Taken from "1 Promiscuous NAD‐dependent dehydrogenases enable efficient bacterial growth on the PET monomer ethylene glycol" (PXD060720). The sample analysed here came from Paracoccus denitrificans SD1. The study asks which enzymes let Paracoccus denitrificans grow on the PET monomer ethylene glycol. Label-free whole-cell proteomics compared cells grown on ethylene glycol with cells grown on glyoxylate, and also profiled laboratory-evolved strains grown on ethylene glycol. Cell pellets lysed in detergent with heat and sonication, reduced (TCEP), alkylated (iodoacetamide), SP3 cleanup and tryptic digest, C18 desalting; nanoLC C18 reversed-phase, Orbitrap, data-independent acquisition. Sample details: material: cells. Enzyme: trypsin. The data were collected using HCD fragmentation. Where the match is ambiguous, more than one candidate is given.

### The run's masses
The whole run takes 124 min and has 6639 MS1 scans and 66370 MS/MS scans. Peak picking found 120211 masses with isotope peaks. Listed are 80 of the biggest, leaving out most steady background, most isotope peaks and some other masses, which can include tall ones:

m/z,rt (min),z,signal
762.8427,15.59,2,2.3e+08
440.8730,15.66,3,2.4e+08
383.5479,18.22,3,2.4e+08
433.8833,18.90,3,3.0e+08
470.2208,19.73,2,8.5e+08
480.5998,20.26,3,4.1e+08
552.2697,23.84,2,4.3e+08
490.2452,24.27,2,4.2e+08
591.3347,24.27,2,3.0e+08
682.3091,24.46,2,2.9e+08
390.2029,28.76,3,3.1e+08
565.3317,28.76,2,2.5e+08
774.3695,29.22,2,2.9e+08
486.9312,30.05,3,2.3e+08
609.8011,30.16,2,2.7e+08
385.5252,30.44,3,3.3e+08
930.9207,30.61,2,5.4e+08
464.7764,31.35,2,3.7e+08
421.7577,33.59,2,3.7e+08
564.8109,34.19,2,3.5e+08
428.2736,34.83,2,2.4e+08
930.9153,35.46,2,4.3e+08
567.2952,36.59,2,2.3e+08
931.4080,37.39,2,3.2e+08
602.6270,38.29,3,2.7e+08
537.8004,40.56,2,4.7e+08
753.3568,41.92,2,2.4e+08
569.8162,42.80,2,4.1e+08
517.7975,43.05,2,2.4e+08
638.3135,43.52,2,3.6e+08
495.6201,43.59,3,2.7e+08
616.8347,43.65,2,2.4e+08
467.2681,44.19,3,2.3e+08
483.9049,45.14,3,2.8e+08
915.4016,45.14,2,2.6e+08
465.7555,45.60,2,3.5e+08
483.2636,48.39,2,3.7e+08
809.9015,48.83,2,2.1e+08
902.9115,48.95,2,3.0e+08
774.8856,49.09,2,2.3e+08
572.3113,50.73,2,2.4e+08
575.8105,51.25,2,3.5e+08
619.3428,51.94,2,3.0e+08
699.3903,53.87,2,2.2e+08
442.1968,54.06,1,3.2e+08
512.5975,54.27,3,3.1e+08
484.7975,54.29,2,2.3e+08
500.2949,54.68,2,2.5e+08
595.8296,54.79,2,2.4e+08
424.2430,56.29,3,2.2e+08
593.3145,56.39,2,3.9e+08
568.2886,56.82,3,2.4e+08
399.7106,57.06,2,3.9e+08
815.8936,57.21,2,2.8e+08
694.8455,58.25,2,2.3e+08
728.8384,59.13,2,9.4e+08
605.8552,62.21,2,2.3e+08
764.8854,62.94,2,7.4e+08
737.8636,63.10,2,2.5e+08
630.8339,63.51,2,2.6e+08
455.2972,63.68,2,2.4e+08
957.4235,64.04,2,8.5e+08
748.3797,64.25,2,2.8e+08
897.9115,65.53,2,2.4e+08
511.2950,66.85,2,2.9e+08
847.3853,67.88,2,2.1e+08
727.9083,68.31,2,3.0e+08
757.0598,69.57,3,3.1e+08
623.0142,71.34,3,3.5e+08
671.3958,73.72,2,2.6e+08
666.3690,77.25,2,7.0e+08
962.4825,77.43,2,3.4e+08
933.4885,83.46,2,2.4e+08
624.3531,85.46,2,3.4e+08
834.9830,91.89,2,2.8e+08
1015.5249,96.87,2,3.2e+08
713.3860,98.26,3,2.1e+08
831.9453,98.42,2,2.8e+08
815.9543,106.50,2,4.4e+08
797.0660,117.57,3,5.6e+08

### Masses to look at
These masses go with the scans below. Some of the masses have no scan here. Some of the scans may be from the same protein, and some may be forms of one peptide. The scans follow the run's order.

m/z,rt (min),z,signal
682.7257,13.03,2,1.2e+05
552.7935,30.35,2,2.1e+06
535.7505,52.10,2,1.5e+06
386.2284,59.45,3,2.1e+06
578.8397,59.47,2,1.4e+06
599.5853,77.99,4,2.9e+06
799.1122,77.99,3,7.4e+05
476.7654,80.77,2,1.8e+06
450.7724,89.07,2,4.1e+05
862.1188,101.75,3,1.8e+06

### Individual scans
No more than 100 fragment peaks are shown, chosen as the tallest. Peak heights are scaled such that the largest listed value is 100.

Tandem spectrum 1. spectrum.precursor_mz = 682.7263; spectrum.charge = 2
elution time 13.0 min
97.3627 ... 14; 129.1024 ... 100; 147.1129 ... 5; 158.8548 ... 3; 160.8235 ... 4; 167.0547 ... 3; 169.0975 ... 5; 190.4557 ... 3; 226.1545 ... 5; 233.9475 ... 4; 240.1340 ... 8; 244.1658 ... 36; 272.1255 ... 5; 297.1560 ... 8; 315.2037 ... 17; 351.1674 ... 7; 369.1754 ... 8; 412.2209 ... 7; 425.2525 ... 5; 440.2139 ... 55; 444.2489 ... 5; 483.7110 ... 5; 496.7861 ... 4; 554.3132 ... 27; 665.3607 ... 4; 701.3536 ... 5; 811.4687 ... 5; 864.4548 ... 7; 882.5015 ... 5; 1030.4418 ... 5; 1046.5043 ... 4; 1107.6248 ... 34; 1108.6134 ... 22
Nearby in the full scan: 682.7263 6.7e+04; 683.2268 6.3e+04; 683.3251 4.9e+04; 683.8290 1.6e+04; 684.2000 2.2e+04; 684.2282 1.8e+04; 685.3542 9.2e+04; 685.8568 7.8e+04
Sequence: unassigned

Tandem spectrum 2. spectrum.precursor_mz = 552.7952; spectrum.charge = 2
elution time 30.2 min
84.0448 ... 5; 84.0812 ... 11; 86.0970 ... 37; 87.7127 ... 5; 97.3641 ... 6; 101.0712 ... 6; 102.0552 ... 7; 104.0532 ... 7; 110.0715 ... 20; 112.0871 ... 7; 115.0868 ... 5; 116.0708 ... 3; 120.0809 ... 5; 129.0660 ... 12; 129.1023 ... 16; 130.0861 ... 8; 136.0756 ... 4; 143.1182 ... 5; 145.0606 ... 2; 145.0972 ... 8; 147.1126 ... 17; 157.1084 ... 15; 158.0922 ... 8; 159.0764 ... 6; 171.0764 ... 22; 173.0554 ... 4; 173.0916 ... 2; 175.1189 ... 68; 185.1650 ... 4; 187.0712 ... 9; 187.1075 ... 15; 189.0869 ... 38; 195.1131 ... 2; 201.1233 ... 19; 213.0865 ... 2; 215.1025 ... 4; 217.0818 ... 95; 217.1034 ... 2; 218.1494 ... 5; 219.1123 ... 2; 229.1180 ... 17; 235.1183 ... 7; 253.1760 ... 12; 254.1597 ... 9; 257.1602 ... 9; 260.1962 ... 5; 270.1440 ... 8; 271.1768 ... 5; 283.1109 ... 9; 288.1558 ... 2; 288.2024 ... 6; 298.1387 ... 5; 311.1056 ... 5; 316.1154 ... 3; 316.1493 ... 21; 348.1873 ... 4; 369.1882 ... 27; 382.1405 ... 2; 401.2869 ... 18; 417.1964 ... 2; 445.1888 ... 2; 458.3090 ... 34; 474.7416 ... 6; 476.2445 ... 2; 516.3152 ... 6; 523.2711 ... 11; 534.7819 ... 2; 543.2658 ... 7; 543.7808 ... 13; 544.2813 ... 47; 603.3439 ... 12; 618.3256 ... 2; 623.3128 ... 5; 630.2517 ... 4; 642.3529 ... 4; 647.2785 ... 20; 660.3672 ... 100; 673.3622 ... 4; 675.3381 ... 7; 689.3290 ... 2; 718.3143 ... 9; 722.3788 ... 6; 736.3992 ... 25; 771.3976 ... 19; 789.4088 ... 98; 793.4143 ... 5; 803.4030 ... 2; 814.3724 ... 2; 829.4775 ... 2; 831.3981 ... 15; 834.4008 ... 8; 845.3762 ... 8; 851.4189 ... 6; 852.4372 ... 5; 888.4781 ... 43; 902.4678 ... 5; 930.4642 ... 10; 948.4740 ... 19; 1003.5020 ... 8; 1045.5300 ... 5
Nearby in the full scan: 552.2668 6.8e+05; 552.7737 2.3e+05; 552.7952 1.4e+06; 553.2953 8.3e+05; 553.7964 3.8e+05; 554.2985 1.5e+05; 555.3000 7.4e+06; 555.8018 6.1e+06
Sequence: RPDYDALVR (almost certain)
Assigned peaks: 175.12 [y1] | 544.28 [prec-NH3^2] | 86.10 [immonium L/I] | 458.31 [y4] | 369.19 [b3] | 736.40 [y6] | 647.28 [b5] | 948.47 [y8] | 831.40 [b7] | 157.11 [y1-H2O] | 543.78 [prec-H2O^2] | 930.46 [b8] | 257.16 [y2-NH3] | 718.31 [b6] | 254.16 [b2] | 834.40 [y7-NH3] | 158.09 [y1-NH3] | 112.09 [immonium R-NH3] | 851.42 [y7] | 474.74 [y8^2] | 902.47 [a8] | 630.25 [b5-NH3] | 136.08 [immonium Y] | 803.40 [a7] | 814.37 [b7-NH3]

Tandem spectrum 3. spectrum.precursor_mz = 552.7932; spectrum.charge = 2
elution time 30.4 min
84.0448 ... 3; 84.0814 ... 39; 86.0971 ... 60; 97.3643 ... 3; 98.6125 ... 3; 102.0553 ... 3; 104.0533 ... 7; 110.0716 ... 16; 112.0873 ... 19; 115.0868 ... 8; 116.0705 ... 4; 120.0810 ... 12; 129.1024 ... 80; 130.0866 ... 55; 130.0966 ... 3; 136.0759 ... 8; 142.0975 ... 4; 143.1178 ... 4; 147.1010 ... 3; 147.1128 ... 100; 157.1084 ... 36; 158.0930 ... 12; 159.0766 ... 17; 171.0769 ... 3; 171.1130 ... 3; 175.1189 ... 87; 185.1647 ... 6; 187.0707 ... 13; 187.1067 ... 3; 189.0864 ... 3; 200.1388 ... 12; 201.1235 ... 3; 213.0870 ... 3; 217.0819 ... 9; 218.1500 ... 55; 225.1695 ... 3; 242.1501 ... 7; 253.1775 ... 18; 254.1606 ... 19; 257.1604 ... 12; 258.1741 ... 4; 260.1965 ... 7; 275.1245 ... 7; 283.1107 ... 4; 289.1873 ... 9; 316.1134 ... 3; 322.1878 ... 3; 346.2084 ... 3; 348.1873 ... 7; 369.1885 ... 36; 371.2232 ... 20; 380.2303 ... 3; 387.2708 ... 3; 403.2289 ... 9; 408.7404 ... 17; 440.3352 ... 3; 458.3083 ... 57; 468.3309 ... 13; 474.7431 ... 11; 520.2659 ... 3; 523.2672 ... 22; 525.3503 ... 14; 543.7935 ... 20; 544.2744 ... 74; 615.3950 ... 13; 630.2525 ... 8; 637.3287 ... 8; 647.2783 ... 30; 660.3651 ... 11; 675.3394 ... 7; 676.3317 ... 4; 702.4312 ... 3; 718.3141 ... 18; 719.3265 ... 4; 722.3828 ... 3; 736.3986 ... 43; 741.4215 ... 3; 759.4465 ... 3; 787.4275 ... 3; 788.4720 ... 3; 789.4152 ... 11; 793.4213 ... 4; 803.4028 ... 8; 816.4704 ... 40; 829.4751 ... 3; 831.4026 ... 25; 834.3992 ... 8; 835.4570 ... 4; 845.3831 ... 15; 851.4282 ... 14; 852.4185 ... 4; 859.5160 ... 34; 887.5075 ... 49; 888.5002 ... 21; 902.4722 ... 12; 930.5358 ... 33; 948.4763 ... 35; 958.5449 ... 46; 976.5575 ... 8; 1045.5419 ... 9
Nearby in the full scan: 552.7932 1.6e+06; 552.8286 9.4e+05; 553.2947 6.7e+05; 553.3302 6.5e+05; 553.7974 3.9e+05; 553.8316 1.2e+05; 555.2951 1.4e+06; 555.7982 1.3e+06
Same precursor as scan 2 and at about the same time. Shared peaks include that scan's b6, b7, y1, y4, y6, y7, y8 and y8^2.
Sequence: RPDYDALVR (almost certain)
Assigned peaks: 175.12 [y1] | 544.27 [prec-NH3^2] | 86.10 [immonium L/I] | 458.31 [y4] | 736.40 [y6] | 157.11 [y1-H2O] | 369.19 [b3] | 948.48 [y8] | 647.28 [b5] | 831.40 [b7] | 543.79 [prec-H2O^2] | 254.16 [b2] | 112.09 [immonium R-NH3] | 718.31 [b6] | 851.43 [y7] | 257.16 [y2-NH3] | 158.09 [y1-NH3] | 474.74 [y8^2] | 136.08 [immonium Y] | 834.40 [y7-NH3] | 630.25 [b5-NH3] | 803.40 [a7] | 387.27 [y3]
Probable co-eluting peptide: RIVVFSGGAAK, 2+, precursor 552.83. Ions: 147.11 [y1] | 218.15 [y2] | 289.19 [y3] | 346.21 [y4] | 403.23 [y5] | 468.33 [b4] | 615.40 [b5] | 637.33 [y7] | 702.43 [b6] | 759.45 [b7] | 816.47 [b8] | 887.51 [b9] | 958.54 [b10]

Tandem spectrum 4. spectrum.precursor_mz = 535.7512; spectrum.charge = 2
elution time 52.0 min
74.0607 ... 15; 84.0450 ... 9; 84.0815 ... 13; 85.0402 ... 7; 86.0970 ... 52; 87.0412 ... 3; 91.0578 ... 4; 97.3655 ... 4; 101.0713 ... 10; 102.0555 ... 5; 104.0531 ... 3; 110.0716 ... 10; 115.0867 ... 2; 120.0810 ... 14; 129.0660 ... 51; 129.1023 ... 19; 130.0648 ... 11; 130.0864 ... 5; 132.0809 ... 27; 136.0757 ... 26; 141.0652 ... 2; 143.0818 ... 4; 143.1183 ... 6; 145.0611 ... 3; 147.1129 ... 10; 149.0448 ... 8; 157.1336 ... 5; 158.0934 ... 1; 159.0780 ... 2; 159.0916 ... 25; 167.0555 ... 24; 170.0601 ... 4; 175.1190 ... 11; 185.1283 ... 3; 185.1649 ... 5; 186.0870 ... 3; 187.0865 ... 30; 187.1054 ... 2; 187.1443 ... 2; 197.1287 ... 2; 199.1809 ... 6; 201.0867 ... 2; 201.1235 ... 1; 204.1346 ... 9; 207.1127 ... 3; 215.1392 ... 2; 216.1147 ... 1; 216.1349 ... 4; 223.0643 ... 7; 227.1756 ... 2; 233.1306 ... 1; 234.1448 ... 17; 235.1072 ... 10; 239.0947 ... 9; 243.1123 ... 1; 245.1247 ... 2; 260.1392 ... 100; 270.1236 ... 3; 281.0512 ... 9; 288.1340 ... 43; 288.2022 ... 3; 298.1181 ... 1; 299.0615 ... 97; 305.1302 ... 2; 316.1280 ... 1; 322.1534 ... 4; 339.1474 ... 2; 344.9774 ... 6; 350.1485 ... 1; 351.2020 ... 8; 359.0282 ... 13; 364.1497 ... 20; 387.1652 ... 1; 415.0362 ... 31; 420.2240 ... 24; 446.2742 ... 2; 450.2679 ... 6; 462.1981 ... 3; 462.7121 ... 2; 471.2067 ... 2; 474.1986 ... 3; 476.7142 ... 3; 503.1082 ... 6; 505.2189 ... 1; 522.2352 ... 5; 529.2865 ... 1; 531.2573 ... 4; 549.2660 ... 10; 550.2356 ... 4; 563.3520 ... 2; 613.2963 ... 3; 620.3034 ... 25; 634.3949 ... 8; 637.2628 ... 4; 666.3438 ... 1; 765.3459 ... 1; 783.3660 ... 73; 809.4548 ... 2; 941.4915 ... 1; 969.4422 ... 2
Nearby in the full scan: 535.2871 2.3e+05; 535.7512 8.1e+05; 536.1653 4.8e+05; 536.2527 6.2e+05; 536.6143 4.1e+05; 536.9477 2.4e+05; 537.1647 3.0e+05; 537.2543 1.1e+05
Sequence: TWYAEWSK (almost certain)
Assigned peaks: 260.14 [a2] | 783.37 [y6] | 288.13 [b2] | 136.08 [immonium Y] | 620.30 [y5] | 159.09 [immonium W] | 420.22 [y3] | 364.15 [internal YAE] | 129.10 [y1-H2O] | 234.14 [y2] | 74.06 [a1] | 84.08 [immonium K-NH3] | 147.11 [y1] | 549.27 [y4] | 84.05 [immonium E-H2O] | 522.24 [b4] | 130.09 [y1-NH3] | 102.06 [immonium E] | 531.26 [y4-H2O] | 216.13 [y2-H2O] | 474.20 [internal AEWS] | 270.12 [b2-H2O] | 476.71 [y7-NH3^2] | 969.44 [y7] | 387.17 [internal AEW]
Probable co-eluting peptide: AGGSYAIVFGK, 2+, precursor 535.29. Ions: 129.07 [b2] | 186.09 [b3] | 204.13 [y2] | 351.20 [y3] | 450.27 [y4] | 563.35 [y5] | 634.39 [y6]

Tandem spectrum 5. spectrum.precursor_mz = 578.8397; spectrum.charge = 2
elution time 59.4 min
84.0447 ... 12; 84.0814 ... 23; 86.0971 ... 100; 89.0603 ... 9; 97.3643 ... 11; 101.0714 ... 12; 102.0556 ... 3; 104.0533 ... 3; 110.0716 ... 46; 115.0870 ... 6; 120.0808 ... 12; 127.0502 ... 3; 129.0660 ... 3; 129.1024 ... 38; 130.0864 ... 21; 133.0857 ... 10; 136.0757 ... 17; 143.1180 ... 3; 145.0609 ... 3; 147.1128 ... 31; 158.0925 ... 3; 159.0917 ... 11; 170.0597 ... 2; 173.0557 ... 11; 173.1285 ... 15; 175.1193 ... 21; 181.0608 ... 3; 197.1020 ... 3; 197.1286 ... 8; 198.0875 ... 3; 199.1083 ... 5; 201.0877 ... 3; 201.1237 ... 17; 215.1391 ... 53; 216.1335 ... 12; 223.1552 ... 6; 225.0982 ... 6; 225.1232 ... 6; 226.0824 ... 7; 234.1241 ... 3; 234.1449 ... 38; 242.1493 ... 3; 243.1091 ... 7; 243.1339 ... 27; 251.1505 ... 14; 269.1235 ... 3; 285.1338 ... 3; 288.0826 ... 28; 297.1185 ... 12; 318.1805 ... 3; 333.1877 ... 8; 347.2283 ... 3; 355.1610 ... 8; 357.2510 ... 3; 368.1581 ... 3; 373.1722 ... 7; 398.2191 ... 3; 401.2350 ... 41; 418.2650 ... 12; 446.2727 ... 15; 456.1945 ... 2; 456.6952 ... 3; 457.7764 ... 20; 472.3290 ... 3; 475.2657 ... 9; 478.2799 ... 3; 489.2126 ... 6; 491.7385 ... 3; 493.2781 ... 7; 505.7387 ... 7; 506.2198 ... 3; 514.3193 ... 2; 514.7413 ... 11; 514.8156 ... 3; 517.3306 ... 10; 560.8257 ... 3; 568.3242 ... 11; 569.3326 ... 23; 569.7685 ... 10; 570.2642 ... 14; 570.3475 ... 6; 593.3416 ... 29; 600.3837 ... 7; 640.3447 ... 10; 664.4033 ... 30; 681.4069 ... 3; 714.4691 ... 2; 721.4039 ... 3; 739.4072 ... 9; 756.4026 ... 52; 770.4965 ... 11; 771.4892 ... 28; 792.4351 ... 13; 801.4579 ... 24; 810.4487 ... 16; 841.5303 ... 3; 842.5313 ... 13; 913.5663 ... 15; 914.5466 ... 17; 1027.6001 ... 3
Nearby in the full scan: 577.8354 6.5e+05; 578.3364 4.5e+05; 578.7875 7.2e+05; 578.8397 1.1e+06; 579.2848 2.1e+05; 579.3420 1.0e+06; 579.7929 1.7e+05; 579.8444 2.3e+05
Sequence: EILHFVALSK (almost certain)
Assigned peaks: 86.10 [immonium L/I] | 215.14 [a2] | 110.07 [immonium H] | 401.24 [y7^2] | 129.10 [y1-H2O] | 234.14 [y2] | 147.11 [y1] | 664.40 [y6] | 243.13 [b2] | 801.46 [y7] | 84.08 [immonium K-NH3] | 130.09 [y1-NH3] | 457.78 [y8^2] | 201.12 [internal LS] | 914.55 [y8] | 810.45 [b7] | 173.13 [internal LS-CO] | 251.15 [internal LH] | 792.44 [b7-H2O] | 120.08 [immonium F] | 418.27 [y4] | 84.04 [immonium E-H2O] | 216.13 [y2-H2O] | 640.34 [b5] | 517.33 [y5] | 475.27 [b4-H2O] | 739.41 [b6] | 493.28 [b4] | 225.12 [b2-H2O] | 223.16 [internal LH-CO] | 398.22 [internal LHF] | 102.06 [a1] | 721.40 [b6-H2O] | 285.13 [internal HF] | 347.23 [y3] | 318.18 [internal FVA] | 514.32 [y9^2]

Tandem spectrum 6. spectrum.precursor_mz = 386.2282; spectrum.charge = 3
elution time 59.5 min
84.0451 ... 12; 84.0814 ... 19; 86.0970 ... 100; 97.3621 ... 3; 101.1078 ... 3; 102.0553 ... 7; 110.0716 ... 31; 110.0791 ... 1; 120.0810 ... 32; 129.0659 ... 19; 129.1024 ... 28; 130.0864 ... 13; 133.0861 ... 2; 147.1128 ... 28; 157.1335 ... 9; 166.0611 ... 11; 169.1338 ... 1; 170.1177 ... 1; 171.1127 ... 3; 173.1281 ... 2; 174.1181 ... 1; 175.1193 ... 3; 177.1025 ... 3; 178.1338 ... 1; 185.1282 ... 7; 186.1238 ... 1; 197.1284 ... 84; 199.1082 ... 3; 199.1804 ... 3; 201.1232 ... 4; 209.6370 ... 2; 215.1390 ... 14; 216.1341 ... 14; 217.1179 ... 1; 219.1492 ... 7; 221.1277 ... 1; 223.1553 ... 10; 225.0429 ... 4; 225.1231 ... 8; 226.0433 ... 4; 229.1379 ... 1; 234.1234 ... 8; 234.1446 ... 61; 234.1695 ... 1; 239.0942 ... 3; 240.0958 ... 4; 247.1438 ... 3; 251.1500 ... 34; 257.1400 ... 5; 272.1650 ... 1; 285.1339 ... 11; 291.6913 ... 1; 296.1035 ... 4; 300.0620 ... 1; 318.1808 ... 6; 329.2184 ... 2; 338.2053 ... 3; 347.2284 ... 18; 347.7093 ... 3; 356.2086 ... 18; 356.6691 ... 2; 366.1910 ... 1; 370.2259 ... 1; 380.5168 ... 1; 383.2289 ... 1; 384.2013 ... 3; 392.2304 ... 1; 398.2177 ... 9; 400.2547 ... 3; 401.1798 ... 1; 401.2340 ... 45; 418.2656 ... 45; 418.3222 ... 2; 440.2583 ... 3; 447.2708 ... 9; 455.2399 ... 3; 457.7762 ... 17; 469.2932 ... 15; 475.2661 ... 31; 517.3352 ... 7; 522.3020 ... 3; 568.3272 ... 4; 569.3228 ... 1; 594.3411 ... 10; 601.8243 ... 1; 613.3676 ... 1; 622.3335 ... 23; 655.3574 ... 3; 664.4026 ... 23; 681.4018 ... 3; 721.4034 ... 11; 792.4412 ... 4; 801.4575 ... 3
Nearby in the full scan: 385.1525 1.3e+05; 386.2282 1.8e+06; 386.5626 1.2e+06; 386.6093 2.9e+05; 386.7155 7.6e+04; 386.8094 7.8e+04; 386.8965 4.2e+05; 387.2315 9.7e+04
The same neutral mass as scan 5, at another charge and at about the same time. The peaks in common include scan 5's y2, y3, y4, y5, y6, y7, y7^2 and y8^2.
Sequence: EILHFVALSK (almost certain)
Assigned peaks: 86.10 [immonium L/I] | 234.14 [y2] | 401.23 [y7^2] | 418.27 [y4] | 251.15 [internal LH] | 120.08 [immonium F] | 475.27 [b4-H2O] | 110.07 [immonium H] | 147.11 [y1] | 129.10 [y1-H2O] | 664.40 [y6] | 622.33 [b5-H2O] | 84.08 [immonium K-NH3] | 347.23 [y3] | 457.78 [y8^2] | 216.13 [y2-H2O] | 215.14 [a2] | 130.09 [y1-NH3] | 84.05 [immonium E-H2O] | 285.13 [internal HF] | 721.40 [b6-H2O] | 223.16 [internal LH-CO] | 398.22 [internal LHF] | 157.13 [internal AL-CO] | 225.12 [b2-H2O] | 102.06 [a1] | 185.13 [internal AL] | 517.34 [y5] | 318.18 [internal FVA] | 257.14 [internal HF-CO] | 792.44 [b7-H2O] | 201.12 [y4-NH3^2] | 801.46 [y7] | 400.25 [y4-H2O] | 338.21 [b3-H2O] | 384.20 [internal HFV] | 247.14 [b4^2] | 171.11 [internal VA] | 455.24 [internal HFVA] | 101.11 [immonium K] | 329.22 [y3-H2O] | 209.64 [y4^2] | 174.12 [y3^2] | 217.12 [y2-NH3] | 392.23 [y7-H2O^2]

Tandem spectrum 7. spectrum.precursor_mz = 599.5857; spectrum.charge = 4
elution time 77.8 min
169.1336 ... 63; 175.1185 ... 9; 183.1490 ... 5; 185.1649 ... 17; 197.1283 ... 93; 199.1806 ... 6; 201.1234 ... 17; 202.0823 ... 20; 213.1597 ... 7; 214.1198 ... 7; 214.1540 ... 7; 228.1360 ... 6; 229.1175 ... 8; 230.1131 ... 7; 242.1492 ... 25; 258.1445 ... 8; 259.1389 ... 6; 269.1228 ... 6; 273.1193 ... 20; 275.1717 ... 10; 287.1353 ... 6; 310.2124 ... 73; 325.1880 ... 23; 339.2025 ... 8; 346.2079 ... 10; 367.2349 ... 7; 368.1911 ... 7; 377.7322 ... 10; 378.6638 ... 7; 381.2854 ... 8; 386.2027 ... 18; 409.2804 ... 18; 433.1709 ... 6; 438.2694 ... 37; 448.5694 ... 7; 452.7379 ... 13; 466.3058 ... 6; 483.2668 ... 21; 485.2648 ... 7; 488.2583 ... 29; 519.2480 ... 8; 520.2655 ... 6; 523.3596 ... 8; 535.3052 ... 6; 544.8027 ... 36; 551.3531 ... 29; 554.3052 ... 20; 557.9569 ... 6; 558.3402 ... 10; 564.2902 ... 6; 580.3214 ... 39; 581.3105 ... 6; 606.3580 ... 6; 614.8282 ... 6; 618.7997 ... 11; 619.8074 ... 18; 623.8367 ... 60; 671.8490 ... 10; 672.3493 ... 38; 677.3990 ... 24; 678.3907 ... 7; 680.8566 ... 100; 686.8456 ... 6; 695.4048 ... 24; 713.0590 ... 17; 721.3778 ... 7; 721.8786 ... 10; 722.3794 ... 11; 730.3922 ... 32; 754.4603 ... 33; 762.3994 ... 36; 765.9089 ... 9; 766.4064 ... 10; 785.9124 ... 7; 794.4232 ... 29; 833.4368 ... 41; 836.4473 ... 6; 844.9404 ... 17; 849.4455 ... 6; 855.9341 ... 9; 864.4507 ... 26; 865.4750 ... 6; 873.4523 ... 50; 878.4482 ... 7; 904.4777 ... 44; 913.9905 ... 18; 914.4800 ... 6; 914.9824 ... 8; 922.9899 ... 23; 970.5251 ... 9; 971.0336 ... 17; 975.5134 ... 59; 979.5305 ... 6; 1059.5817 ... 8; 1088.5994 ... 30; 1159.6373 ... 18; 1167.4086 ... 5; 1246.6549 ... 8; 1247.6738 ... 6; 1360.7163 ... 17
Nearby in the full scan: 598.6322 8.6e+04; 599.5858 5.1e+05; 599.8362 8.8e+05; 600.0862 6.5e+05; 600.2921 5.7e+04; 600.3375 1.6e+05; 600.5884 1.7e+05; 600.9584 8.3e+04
Sequence: AGLPVIVGTGAVNSALAAAHAAHAQK (almost certain)
Assigned peaks: 680.86 [y14^2] | 197.13 [internal PV] | 310.21 [internal LPV] | 169.13 [internal PV-CO] | 623.84 [y13^2] | 975.51 [y10] | 873.45 [y19^2] | 904.48 [y9] | 833.44 [y8] | 580.32 [y12^2] | 672.35 [y14-NH3^2] | 438.27 [b5] | 762.40 [y7] | 544.80 [y11^2] | 730.39 [y15^2] | 1088.60 [y11] | 488.26 [y10^2] | 551.35 [b6] | 794.42 [y17^2] | 864.45 [y19-H2O^2] | 242.15 [b3] | 922.99 [y20^2] | 483.27 [y4] | 202.08 [internal NS] | 273.12 [internal NSA] | 554.31 [y5] | 386.20 [internal NSAL] | 1159.64 [y12] | 409.28 [internal PVIV] | 913.99 [y20-H2O^2] | 971.03 [y21-H2O^2+i] | 185.16 [internal VI-CO] | 844.94 [y18^2] | 1360.72 [y14] | 452.74 [y9^2] | 722.38 [y15-NH3^2+i] | 346.21 [y3] | 721.88 [y15-NH3^2] | 275.17 [y2] | 766.41 [y16^2+i] | 671.85 [y14-H2O^2] | 765.91 [y16^2] | 970.53 [y21-H2O^2] | 339.20 [b4] | 523.36 [a6] | 1246.65 [y13] | 258.14 [y2-NH3] | 914.98 [y20-NH3^2+i] | 721.38 [y15-H2O^2] | 785.91 [y17-NH3^2] | 213.16 [internal VI] | 214.12 [internal VN] | 230.11 [internal TGA] | 367.23 [internal GLPV] | 214.15 [a3] | 614.83 [y13-H2O^2] | 287.14 [internal GTGA] | 914.48 [y20-NH3^2] | 979.53 [y21^2] | 228.14 [internal GAV]

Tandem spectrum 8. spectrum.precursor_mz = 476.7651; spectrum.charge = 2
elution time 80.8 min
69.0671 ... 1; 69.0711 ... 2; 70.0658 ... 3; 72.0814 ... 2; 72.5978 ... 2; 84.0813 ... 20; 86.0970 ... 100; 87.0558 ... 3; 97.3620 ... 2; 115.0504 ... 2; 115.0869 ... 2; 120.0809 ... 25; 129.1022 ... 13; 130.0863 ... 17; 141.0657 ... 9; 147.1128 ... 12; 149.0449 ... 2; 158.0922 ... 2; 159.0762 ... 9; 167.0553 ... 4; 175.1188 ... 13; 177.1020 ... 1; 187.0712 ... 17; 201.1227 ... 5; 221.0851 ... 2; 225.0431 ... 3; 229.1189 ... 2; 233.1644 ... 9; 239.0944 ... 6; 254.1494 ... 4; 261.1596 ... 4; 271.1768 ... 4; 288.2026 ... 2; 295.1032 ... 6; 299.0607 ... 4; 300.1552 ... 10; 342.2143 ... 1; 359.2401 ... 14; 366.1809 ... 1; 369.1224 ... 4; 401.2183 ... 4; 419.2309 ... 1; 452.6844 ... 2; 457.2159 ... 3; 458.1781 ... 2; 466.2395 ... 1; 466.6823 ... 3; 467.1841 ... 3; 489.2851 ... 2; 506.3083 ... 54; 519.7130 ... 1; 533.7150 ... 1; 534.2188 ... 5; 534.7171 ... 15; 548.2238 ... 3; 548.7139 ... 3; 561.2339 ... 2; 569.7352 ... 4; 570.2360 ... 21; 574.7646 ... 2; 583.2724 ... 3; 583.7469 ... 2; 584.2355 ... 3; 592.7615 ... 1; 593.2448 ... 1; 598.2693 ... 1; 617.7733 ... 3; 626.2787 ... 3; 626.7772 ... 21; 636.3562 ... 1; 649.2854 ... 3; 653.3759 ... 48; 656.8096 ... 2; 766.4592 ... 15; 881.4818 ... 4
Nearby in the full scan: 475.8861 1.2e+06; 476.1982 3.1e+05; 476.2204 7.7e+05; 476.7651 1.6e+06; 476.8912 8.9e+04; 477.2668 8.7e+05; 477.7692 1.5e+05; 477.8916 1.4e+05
Sequence: ADLFFALR (almost certain)
Assigned peaks: 86.10 [immonium L/I] | 506.31 [y4] | 653.38 [y5] | 120.08 [immonium F] | 187.07 [b2] | 766.46 [y6] | 359.24 [y3] | 175.12 [y1] | 300.16 [b3] | 159.08 [a2] | 233.16 [internal LF-CO] | 201.12 [internal DL-CO] | 261.16 [internal LF] | 271.18 [y2-NH3] | 881.48 [y7] | 229.12 [internal DL] | 288.20 [y2] | 489.29 [y4-NH3] | 158.09 [y1-NH3] | 366.18 [internal FFA] | 342.21 [y3-NH3] | 636.36 [y5-NH3]

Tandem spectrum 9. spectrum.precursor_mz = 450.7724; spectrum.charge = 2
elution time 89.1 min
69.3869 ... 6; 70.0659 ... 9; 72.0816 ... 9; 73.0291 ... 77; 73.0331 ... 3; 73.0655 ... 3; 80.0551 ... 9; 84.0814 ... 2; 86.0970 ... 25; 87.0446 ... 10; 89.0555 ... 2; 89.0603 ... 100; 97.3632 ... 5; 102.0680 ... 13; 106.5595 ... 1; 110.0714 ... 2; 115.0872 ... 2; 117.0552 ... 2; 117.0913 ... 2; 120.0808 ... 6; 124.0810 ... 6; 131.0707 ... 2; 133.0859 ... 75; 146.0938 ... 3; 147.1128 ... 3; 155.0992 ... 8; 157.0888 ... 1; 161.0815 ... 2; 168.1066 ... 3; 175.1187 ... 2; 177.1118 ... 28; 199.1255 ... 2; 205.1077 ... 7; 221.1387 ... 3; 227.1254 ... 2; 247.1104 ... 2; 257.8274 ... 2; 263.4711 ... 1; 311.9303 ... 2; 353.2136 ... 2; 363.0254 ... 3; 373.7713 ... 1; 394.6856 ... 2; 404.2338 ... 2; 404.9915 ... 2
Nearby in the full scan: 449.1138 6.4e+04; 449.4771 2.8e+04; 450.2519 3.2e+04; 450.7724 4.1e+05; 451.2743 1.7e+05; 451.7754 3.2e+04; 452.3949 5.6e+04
Sequence: none found

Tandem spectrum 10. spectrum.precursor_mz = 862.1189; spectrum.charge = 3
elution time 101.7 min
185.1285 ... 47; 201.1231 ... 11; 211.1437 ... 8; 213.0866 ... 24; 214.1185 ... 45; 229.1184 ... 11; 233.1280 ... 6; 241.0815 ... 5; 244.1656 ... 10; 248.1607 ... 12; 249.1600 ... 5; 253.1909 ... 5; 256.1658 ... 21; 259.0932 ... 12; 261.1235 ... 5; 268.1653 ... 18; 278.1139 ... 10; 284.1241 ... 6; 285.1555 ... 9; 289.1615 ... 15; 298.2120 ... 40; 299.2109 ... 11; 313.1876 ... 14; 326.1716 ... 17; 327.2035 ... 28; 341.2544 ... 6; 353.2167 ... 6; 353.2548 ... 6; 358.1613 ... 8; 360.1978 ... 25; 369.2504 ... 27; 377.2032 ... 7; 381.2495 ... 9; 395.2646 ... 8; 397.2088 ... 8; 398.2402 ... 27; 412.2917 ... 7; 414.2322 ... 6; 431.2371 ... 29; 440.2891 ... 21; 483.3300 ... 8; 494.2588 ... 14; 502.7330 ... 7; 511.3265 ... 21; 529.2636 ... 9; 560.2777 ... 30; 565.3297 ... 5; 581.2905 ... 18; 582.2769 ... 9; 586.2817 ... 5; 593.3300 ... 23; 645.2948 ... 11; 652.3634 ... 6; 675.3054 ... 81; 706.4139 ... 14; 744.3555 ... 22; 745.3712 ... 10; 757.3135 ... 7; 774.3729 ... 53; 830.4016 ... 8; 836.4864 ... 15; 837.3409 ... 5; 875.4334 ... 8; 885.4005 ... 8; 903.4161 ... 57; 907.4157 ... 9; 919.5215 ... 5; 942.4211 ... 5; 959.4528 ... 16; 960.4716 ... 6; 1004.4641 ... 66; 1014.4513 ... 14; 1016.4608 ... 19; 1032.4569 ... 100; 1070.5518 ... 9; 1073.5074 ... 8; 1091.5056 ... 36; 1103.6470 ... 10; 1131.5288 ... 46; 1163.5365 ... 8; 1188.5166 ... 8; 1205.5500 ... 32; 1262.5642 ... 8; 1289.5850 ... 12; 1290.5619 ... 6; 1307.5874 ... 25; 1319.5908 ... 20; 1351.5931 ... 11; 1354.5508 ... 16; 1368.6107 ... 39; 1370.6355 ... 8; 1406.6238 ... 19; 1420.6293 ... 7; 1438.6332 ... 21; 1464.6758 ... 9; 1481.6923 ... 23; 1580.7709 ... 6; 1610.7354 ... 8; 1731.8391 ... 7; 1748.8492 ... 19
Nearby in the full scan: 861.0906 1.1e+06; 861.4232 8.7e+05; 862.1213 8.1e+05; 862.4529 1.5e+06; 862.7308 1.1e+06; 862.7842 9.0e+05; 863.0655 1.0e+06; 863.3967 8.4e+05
Sequence: AILAAAPDLPAVIYNSPYYGFETK (almost certain)
Assigned peaks: 1004.46 [y8] | 185.13 [b2] | 214.12 [internal AAA] | 298.21 [b3] | 1368.61 [y11] | 1091.51 [y9] | 1205.55 [y10] | 327.20 [internal LAAA] | 369.25 [b4] | 1481.69 [y12] | 593.33 [internal PDLPAV] | 744.36 [y6] | 256.17 [internal LAA] | 440.29 [b5] | 511.33 [b6] | 1748.85 [y15] | 268.17 [internal PAV] | 581.29 [y5] | 326.17 [internal PDL] | 836.49 [b9] | 494.26 [internal PDLPA] | 248.16 [y2] | 1351.59 [y11-NH3] | 1103.65 [b12] | 381.25 [internal LPAV] | 907.42 [y7] | 1464.68 [y12-NH3] | 1188.52 [y10-NH3] | 397.21 [internal APDL] | 483.33 [a6] | 502.73 [y8^2] | 412.29 [a5] | 1731.84 [y15-NH3] | 377.20 [y3] | 341.25 [a4] | 1580.77 [y13] | 284.12 [internal APD]

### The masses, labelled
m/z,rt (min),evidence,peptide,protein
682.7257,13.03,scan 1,unknown,-
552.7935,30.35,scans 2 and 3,RPDYDALVR,Dihydrodipicolinate synthase (A1BBN3)
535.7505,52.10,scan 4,TWYAEWSK,Dihydrodipicolinate synthase (A1BBN3)
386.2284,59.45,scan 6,EILHFVALSK,Dihydrodipicolinate synthase (A1BBN3)
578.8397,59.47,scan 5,EILHFVALSK,Dihydrodipicolinate synthase (A1BBN3)
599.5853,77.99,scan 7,AGLPVIVGTGAVNSALAAAHAAHAQK,Dihydrodipicolinate synthase (A1BBN3)
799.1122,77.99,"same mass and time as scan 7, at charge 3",AGLPVIVGTGAVNSALAAAHAAHAQK,Dihydrodipicolinate synthase (A1BBN3)
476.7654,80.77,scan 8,ADLFFALR,Dihydrodipicolinate synthase (A1BBN3)
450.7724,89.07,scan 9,unknown,-
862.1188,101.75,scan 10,AILAAAPDLPAVIYNSPYYGFETK,Dihydrodipicolinate synthase (A1BBN3)

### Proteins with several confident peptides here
- Scans 2, 3, 4, 5, 6, 7, 8 and 10: 6 peptides of Dihydrodipicolinate synthase (Pden_4867, A1BBN3). These scans cover residues 22-30, 70-95, 123-154, 219-228 and 303-310 of its 320 residues.